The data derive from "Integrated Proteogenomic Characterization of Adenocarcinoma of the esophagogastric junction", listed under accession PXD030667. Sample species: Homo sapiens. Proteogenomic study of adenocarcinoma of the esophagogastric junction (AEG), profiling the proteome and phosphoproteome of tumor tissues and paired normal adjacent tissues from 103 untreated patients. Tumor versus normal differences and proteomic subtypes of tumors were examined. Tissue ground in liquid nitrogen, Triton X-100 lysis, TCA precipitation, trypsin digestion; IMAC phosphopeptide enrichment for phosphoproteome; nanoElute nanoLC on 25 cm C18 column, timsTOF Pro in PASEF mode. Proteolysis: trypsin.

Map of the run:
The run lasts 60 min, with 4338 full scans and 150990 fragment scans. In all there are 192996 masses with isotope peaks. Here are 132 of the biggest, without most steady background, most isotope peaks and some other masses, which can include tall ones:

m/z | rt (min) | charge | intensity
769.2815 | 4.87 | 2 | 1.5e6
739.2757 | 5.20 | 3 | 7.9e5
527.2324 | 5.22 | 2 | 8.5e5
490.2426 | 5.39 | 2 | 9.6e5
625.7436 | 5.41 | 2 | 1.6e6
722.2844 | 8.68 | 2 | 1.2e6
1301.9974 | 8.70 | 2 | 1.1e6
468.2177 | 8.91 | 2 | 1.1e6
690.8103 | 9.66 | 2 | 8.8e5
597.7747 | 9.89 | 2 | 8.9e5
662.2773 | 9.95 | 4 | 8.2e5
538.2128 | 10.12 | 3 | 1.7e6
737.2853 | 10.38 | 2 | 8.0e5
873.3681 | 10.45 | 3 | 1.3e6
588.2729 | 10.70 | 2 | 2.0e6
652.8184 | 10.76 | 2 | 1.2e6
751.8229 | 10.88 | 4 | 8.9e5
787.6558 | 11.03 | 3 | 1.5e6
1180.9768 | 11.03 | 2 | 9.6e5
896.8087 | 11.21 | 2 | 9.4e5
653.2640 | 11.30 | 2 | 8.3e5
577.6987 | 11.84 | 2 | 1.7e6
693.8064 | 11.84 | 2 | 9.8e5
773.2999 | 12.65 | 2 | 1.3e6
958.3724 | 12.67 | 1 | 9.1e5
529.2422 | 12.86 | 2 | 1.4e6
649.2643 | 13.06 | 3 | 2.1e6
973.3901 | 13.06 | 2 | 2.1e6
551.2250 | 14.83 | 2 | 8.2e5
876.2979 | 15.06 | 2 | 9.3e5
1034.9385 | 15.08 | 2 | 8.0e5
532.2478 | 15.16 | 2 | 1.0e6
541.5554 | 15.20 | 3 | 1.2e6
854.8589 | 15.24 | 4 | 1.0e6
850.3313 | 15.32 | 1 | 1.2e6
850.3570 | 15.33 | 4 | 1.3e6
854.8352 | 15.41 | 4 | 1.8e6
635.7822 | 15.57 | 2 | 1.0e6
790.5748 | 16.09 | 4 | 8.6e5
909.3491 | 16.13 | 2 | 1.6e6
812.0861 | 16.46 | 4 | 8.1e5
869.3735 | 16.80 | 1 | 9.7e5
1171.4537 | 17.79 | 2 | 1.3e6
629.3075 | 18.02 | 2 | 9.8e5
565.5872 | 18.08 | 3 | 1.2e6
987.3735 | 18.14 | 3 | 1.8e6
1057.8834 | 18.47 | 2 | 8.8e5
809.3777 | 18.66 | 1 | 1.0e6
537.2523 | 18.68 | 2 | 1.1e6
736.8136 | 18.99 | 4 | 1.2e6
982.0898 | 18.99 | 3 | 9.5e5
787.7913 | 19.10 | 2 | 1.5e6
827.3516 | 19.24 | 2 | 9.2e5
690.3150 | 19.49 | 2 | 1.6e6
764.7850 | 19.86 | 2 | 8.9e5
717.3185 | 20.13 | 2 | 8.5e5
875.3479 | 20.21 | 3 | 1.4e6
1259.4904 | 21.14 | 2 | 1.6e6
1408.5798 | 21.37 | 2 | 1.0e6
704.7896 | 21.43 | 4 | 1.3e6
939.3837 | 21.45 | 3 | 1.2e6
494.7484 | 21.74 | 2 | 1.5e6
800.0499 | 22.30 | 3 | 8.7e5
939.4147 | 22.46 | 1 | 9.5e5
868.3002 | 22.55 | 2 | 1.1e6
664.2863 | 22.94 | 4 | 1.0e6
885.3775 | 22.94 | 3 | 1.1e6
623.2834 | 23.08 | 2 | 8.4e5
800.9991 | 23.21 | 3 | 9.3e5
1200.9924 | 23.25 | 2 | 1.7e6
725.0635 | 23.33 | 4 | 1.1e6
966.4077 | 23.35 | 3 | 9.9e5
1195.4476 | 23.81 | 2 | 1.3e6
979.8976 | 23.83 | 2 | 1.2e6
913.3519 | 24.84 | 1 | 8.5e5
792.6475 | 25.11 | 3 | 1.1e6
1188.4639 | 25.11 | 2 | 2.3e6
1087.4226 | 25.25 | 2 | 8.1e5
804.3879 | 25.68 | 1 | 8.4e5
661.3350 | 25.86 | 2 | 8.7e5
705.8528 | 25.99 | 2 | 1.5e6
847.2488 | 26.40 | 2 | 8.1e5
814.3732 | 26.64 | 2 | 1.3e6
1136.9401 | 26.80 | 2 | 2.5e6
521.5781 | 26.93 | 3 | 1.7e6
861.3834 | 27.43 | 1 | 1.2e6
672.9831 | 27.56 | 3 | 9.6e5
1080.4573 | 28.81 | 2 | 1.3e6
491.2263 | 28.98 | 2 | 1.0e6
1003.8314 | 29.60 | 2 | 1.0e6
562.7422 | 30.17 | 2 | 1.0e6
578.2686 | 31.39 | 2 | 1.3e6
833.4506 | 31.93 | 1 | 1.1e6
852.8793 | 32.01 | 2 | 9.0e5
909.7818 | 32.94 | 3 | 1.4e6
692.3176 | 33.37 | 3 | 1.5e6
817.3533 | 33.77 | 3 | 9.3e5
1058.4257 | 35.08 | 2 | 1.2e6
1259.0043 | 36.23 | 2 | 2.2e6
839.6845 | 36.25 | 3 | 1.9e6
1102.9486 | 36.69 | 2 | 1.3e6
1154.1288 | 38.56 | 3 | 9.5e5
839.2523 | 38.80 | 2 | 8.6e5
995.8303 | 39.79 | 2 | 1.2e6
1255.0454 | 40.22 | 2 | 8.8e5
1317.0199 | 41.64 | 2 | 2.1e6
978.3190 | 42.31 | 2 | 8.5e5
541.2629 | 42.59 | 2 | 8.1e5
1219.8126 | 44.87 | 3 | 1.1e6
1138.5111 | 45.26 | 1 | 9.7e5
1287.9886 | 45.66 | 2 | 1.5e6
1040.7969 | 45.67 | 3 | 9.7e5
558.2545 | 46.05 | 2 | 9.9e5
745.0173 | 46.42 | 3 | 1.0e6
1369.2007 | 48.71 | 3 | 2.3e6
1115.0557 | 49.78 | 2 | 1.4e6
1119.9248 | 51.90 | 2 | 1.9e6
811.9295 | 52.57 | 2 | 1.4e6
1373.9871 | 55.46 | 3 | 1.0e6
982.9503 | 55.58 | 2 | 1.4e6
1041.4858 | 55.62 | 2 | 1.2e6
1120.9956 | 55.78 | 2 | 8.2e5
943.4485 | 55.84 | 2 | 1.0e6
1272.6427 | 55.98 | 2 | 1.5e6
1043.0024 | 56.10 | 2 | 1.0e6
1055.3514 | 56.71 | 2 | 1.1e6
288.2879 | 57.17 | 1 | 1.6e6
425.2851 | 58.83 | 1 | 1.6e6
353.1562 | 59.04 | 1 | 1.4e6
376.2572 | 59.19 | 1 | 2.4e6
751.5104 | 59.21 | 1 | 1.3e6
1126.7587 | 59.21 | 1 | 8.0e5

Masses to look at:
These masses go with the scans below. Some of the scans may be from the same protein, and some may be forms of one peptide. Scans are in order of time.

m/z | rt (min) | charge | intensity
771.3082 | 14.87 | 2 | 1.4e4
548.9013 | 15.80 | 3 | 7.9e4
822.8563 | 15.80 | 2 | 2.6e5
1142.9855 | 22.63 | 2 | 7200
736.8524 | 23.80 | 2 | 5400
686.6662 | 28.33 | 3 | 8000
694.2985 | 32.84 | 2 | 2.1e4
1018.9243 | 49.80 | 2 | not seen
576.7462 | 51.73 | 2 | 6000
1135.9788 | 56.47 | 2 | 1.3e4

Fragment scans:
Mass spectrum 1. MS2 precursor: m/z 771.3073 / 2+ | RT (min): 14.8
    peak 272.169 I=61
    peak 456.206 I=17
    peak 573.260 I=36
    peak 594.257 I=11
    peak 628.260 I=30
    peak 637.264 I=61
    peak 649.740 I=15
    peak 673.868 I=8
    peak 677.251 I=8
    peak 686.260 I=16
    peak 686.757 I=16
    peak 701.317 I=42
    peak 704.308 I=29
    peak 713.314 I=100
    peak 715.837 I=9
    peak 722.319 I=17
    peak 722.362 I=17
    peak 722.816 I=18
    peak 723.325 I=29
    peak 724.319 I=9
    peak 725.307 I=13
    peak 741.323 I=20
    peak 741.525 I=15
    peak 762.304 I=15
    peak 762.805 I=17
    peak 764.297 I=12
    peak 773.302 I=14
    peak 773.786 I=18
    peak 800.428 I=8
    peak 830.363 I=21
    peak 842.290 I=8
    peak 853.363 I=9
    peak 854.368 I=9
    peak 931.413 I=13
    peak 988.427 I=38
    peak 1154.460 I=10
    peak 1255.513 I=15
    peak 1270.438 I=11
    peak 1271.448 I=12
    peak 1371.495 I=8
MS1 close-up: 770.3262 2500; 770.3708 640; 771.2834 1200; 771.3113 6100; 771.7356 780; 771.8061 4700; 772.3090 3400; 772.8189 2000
Leading candidate: AVSS[+79.9663]EGTEQGEDPR - 75% or AVS[+79.9663]SEGTEQGEDPR - 20%
Fragment matches, taking the likeliest candidate: {"y2": 272.169, "b5-H3PO4": 456.206, "y5": 573.260, "y12-H3PO4++": 637.264, "y12-H2O++": 677.251, "y12++": 686.260, "y12++ isotope": 686.757, "y6": 701.317, "precursor-H3PO4++": 722.319, "precursor-H3PO4++ isotope": 722.816, "precursor-H2O++": 762.304, "precursor-H2O++ isotope": 762.805, "y7": 830.363, "y8": 931.413, "y9": 988.427, "b12": 1270.438, "b12 isotope": 1271.448, "y12": 1371.495}

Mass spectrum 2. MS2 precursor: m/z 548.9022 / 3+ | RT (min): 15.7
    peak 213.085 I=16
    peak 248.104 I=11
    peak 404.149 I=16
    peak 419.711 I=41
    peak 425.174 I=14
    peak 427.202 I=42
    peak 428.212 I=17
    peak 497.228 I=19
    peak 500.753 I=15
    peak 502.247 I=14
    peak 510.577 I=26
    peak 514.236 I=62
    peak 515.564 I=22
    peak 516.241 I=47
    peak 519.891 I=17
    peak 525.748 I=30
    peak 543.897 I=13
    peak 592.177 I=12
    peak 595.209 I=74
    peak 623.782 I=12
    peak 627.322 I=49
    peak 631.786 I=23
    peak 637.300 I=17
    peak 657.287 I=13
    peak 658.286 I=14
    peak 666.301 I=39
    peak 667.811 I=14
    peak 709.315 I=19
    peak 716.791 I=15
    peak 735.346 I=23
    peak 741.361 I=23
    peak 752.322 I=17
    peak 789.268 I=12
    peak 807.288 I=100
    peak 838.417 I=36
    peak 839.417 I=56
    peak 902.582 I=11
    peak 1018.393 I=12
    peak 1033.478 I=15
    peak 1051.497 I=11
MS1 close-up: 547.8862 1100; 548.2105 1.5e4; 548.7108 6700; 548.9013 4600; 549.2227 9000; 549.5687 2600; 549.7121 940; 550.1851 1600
Leading candidate: SKS[+79.9663]PDPDPNLSHDR - 95%
Fragment matches: {"int(PD)": 213.085, "b7++": 404.149, "y7++": 419.711, "y3": 427.202, "b5-H3PO4": 497.228, "y4": 514.236, "precursor-H3PO4+++": 516.241, "y13+++": 519.891, "y9++": 525.748, "b5": 595.209, "y5": 627.322, "y11++": 631.786, "y12-H3PO4++": 666.301, "b7-H3PO4": 709.315, "y6": 741.361, "b7-H2O": 789.268, "b7": 807.288, "y7": 838.417, "b9": 1018.393, "b10-H3PO4": 1033.478}

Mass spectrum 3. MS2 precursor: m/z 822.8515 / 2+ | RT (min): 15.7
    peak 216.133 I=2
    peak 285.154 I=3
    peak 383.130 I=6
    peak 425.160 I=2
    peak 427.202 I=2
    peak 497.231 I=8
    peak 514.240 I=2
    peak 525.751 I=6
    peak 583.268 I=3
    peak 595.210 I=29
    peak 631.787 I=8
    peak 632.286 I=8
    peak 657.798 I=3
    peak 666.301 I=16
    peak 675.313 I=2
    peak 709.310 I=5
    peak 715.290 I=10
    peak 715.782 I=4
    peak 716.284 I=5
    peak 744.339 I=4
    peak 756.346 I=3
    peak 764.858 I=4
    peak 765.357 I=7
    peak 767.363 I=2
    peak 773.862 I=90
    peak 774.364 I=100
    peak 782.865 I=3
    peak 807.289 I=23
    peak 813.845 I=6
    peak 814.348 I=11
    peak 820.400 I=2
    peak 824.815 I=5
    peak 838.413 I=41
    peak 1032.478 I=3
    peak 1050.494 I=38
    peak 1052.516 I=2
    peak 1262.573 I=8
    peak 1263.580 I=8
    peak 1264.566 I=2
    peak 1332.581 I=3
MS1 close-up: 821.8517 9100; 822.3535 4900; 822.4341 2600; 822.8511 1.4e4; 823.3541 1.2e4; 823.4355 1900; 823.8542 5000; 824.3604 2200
The same neutral mass as scan 2, in a different charge state and at about the same time. The peaks in common include scan 2's b5, b7, y3, y4, y7, y9++ and y11++.
Leading candidate: SKS[+79.9663]PDPDPNLSHDR - 99%
Fragment matches: {"b2": 216.133, "b3-H3PO4": 285.154, "b3": 383.130, "y3": 427.202, "b5-H3PO4": 497.231, "y4": 514.240, "y9++": 525.751, "y10++": 583.268, "b5": 595.210, "y11++": 631.787, "y11++ isotope": 632.286, "y12-H3PO4++": 666.301, "b7-H3PO4": 709.310, "y12++": 715.290, "precursor-H3PO4++": 773.862, "precursor-H3PO4++ isotope": 774.364, "b7": 807.289, "precursor-H2O++": 813.845, "precursor-NH3++": 814.348, "y7-H2O": 820.400, "y7": 838.413, "y9-H2O": 1032.478, "y9": 1050.494, "y11": 1262.573, "y11 isotope": 1263.580}

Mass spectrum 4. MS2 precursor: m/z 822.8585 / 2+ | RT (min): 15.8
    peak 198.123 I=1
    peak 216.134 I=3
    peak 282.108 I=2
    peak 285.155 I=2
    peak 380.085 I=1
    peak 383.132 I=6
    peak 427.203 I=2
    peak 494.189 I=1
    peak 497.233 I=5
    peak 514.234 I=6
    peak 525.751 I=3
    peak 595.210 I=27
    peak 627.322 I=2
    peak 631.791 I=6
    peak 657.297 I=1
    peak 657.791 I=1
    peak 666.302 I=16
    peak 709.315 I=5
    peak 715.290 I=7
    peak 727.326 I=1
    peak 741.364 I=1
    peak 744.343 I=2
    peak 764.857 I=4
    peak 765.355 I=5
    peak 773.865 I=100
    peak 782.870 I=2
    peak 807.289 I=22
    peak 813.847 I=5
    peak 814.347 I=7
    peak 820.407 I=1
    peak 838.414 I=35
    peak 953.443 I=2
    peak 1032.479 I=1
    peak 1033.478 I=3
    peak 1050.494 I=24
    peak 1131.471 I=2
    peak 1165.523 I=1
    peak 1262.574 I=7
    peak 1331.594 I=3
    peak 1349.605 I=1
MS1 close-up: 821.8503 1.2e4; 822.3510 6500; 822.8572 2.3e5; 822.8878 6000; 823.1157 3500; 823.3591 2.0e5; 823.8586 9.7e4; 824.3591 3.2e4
Same precursor as scan 3 and at about the same time. Shared peaks include that scan's y3, y4, y7, y9, y9++, y11, y11++ and y12++.
Leading candidate: SKS[+79.9663]PDPDPNLSHDR - 99%
Fragment matches: {"b2-H2O": 198.123, "b2": 216.134, "b3-H3PO4": 285.155, "int(S[+79.9663]PD)": 380.085, "b3": 383.132, "y3": 427.203, "b5-H3PO4": 497.233, "y4": 514.234, "y9++": 525.751, "b5": 595.210, "y5": 627.322, "y11++": 631.791, "y12-H3PO4++": 666.302, "b7-H3PO4": 709.315, "y12++": 715.290, "y6": 741.364, "precursor-H3PO4++": 773.865, "b7": 807.289, "precursor-H2O++": 813.847, "precursor-NH3++": 814.347, "y7-H2O": 820.407, "y7": 838.414, "y8": 953.443, "y9-H2O": 1032.479, "y9": 1050.494, "b10": 1131.471, "y10": 1165.523, "y11": 1262.574, "y12-H3PO4": 1331.594}

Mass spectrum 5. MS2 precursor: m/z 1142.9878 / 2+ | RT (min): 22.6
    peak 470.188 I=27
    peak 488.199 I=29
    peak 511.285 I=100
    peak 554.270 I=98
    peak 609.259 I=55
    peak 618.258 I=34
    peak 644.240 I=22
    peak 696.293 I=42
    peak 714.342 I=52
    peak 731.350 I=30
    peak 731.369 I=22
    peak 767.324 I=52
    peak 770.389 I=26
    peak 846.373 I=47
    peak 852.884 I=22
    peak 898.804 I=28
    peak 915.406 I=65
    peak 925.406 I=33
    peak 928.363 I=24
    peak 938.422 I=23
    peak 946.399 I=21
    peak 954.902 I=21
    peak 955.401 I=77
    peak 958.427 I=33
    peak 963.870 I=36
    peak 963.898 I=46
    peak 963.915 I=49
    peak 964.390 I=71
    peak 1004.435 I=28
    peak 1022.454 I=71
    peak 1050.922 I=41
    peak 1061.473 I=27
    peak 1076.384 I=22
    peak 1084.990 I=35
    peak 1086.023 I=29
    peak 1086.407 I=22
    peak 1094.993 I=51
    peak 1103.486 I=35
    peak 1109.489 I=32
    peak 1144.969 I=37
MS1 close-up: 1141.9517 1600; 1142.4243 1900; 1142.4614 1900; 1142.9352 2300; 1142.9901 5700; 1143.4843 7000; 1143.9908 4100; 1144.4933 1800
Leading candidate: LASSPSTSDGGTDSPGTASPS[+79.9663]PTK - 80% or LASSPSTSDGGTDSPGTASPSPT[+79.9663]K - 15%
Fragment matches, taking the likeliest candidate: {"int(PSTSD)": 488.199, "y5-H3PO4": 511.285, "y5": 609.259, "y6": 696.293, "b8": 731.350, "y7": 767.324, "y8-H3PO4": 770.389, "b9": 846.373, "y9": 925.406, "y20-H2O++": 954.902, "y20-NH3++": 955.401, "y21-H3PO4++": 958.427, "y20++": 963.898, "y10-H2O": 1004.435, "y10": 1022.454, "y22++": 1050.922, "b12": 1061.473, "y11": 1109.489}

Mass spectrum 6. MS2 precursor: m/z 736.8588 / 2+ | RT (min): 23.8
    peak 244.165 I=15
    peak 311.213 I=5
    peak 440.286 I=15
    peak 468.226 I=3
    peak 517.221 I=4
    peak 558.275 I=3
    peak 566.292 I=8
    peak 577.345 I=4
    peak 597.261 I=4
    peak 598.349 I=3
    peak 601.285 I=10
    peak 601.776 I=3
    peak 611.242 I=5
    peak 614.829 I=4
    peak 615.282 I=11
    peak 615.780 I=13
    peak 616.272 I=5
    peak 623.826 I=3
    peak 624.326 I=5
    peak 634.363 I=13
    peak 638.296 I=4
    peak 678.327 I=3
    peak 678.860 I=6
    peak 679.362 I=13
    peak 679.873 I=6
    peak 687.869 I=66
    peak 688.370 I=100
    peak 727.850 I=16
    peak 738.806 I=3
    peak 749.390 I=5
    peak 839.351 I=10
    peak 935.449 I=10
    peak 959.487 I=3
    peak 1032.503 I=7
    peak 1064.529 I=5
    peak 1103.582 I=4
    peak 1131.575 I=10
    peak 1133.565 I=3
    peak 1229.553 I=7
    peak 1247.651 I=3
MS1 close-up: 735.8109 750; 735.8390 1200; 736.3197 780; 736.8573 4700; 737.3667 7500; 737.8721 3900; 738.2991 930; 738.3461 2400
Leading candidate: KIS[+79.9663]SDLDGHPVPK - 95%
Fragment matches: {"y2": 244.165, "y4": 440.286, "b9-H3PO4++": 468.226, "b9++": 517.221, "b11-H3PO4++": 566.292, "y5": 577.345, "b5": 611.242, "b11++": 615.282, "b11++ isotope": 615.780, "y11++": 616.272, "y12-H3PO4++": 623.826, "y12-H3PO4++ isotope": 624.326, "y6": 634.363, "precursor-H3PO4++": 687.869, "precursor-H3PO4++ isotope": 688.370, "precursor-H2O++": 727.850, "y7": 749.390, "b7": 839.351, "b9-H3PO4": 935.449, "y9-H2O": 959.487, "b10-H3PO4": 1032.503, "y10": 1064.529, "b11-H3PO4": 1131.575, "y11-H3PO4": 1133.565, "b11": 1229.553}

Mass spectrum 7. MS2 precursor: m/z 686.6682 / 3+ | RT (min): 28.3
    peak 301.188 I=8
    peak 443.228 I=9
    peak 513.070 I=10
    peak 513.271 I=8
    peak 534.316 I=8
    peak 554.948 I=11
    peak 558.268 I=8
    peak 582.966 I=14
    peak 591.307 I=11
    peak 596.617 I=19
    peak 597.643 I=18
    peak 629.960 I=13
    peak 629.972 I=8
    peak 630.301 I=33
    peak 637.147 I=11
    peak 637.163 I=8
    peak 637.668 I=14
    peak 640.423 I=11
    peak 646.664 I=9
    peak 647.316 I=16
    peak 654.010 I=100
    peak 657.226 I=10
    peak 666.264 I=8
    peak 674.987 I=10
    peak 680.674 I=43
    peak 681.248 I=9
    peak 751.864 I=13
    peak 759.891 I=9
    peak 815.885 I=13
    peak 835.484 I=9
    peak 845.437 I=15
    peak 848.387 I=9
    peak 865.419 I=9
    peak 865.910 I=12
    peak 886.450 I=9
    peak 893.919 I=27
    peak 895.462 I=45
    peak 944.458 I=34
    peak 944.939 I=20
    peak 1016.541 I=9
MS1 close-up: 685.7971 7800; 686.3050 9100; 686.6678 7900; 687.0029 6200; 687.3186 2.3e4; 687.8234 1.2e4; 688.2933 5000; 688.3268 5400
Leading candidate: GITGVEDKES[+79.9663]WHGKPLPK - 60%
Fragment matches: {"y16+++": 629.972, "precursor-H3PO4+++": 654.010, "precursor-H2O+++": 680.674, "y13++": 815.885, "y14++": 865.419, "y15++": 893.919, "y16-H3PO4++": 895.462, "y16++": 944.458}

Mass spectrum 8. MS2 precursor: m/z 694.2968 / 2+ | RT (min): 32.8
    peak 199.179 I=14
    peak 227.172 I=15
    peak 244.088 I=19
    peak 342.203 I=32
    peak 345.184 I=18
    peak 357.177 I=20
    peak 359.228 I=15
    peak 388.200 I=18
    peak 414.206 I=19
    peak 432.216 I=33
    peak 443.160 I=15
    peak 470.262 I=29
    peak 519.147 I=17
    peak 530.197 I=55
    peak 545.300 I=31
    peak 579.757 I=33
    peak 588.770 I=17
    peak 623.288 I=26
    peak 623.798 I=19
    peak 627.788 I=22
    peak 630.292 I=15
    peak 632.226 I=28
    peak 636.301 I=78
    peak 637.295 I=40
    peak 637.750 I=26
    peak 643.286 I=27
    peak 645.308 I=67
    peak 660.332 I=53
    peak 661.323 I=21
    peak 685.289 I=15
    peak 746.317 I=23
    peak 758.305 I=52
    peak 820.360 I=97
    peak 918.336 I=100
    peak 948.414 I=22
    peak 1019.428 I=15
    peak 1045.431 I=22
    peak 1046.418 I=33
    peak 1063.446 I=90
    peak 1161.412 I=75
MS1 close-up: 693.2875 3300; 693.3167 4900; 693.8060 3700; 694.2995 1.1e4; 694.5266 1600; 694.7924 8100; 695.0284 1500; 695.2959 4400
Leading candidate: LLDQC[+57.0215]DLSTS[+79.9663]R - 80% or LLDQC[+57.0215]DLST[+79.9663]SR - 15% or LLDQC[+57.0215]DLS[+79.9663]TSR - 5%
Fragment matches, taking the likeliest candidate: {"a2": 199.179, "b2": 227.172, "b3": 342.203, "y3-H3PO4": 345.184, "int(LDQ)": 357.177, "y4-H3PO4": 432.216, "y3": 443.160, "b4": 470.262, "int(DQC[+57.0215]D)": 519.147, "y4": 530.197, "y5-H3PO4": 545.300, "y10-H3PO4++": 588.770, "b5": 630.292, "y10++": 637.750, "y5": 643.286, "precursor-H3PO4++": 645.308, "y6-H3PO4": 660.332, "precursor-H2O++": 685.289, "y6": 758.305, "y7-H3PO4": 820.360, "y7": 918.336, "y8-H3PO4": 948.414, "y8": 1046.418, "y9-H3PO4": 1063.446, "y9": 1161.412}

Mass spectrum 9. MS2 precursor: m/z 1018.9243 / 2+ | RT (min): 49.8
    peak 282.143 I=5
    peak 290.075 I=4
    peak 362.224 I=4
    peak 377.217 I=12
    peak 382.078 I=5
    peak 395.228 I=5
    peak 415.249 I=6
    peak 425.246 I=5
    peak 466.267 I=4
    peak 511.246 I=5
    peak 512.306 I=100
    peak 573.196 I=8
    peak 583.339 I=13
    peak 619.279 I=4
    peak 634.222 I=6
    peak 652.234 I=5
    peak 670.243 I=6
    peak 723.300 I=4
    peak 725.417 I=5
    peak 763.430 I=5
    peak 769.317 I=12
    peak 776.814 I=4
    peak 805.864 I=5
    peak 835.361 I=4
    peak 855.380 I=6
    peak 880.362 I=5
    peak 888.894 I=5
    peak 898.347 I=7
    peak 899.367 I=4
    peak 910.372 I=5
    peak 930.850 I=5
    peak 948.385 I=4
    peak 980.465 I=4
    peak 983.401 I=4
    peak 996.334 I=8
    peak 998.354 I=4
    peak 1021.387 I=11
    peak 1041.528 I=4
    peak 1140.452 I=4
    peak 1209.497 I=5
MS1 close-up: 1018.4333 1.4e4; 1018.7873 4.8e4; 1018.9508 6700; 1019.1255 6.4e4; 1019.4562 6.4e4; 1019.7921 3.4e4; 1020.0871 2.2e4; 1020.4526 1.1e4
Leading candidate: EC[+57.0215]VDS[+79.9663]PVEGGQSEAPPSLV - 99%
Fragment matches: {"int(PPS)": 282.143, "b2": 290.075, "int(PPSL)": 395.228, "y4": 415.249, "y5": 512.306, "b5-H3PO4": 573.196, "y6": 583.339, "b6-H3PO4": 670.243, "b7-H3PO4": 769.317, "b8-H3PO4": 898.347, "b8": 996.334, "y11": 1041.528, "b11-H3PO4": 1140.452}

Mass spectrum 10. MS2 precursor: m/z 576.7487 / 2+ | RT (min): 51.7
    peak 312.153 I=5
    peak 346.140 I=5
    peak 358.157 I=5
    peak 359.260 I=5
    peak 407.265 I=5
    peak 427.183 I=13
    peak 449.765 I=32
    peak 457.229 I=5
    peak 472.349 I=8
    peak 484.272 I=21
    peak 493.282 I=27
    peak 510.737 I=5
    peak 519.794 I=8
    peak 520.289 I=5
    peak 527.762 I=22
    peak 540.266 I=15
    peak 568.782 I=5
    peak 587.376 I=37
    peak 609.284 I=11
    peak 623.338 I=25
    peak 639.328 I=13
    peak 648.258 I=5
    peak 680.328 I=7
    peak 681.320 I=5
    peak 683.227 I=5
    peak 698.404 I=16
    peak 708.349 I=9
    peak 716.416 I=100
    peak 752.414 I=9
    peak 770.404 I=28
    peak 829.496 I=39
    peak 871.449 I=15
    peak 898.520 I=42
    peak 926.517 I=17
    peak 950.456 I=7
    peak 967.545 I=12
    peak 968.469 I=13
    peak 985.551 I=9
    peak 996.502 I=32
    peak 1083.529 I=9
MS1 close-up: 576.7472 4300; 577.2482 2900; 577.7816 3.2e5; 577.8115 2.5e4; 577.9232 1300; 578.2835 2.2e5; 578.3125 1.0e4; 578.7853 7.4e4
Leading candidate: NS[+79.9663]TFSEIFK - 95%
Fragment matches: {"y3": 407.265, "precursor-H3PO4++": 527.762, "y5": 623.338, "b6-H3PO4": 648.258, "y6": 770.404, "y7": 871.449}

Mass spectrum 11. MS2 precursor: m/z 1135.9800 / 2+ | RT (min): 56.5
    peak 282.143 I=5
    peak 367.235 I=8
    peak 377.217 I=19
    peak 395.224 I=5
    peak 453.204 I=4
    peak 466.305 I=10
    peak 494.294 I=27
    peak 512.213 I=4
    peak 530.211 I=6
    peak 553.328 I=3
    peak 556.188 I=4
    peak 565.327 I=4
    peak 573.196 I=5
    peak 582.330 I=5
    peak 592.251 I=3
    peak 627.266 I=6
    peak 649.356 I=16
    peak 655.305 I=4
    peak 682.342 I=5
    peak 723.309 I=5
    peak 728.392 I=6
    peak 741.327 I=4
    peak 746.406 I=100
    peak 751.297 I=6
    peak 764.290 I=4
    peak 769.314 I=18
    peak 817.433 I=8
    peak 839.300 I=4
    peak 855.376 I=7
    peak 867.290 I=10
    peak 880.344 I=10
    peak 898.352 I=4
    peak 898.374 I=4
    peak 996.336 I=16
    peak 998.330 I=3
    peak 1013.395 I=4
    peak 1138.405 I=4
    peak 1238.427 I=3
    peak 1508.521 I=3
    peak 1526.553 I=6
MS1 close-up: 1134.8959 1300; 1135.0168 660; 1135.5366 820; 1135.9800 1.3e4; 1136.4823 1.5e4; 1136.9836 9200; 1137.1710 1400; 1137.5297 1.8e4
Compared with scan 9, the neutral mass is about 234.11 Da heavier. The peaks in common include that scan's b8. Moved by the same mass: that scan's y4 to 649.356 (y6 here), y5 to 746.406 (y7 here), y6 to 817.433 (y8 here).
Leading candidate: EC[+57.0215]VDS[+79.9663]PVEGGQSEAPPSLVSF - 90%
Fragment matches: {"int(PPS)": 282.143, "int(PPSL)": 395.224, "int(PPSLV)": 494.294, "b5-H3PO4": 573.196, "y6": 649.356, "y7-H2O": 728.392, "y7": 746.406, "b7-H3PO4": 769.314, "y8": 817.433, "a7": 839.300, "b7": 867.290, "b8-H3PO4": 898.352, "b8": 996.336, "b11": 1238.427, "b14-NH3": 1508.521}

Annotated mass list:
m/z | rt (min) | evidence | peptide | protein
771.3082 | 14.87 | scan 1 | AVSS[+79.9663]EGTEQGEDPR (site uncertain) | SYNPO2
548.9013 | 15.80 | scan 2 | SKS[+79.9663]PDPDPNLSHDR | SYNPO2
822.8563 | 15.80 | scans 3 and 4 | SKS[+79.9663]PDPDPNLSHDR | SYNPO2
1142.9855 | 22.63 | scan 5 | LASSPSTSDGGTDSPGTASPS[+79.9663]PTK (site uncertain) | KCTD3
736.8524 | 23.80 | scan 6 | KIS[+79.9663]SDLDGHPVPK | TKT
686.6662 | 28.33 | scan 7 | GITGVEDKES[+79.9663]WHGKPLPK (uncertain) | TKT, if the peptide is right
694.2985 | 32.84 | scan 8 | LLDQC[+57.0215]DLSTS[+79.9663]R (site uncertain) | KCTD3
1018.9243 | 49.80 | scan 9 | EC[+57.0215]VDS[+79.9663]PVEGGQSEAPPSLV | SYNPO2
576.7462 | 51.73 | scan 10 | NS[+79.9663]TFSEIFK | TKT
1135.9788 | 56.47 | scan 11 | EC[+57.0215]VDS[+79.9663]PVEGGQSEAPPSLVSF | SYNPO2

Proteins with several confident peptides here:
- Scans 1, 2, 3, 4, 9 and 11: 4 peptides of Synaptopodin-2 (SYNPO2, Q9UMS6). These scans cover residues 224-237 and 306-340 of its 1093 residues.
- Scans 5 and 8: 2 peptides of BTB/POZ domain-containing protein KCTD3 (KCTD3, Q9Y597). These scans cover residues 595-605 and 773-796 of its 815 residues.
- Scans 6 and 10: 2 peptides of Transketolase (TKT, P29401). These scans cover residues 102-114 and 344-352 of its 623 residues. Scan 7 may belong here too.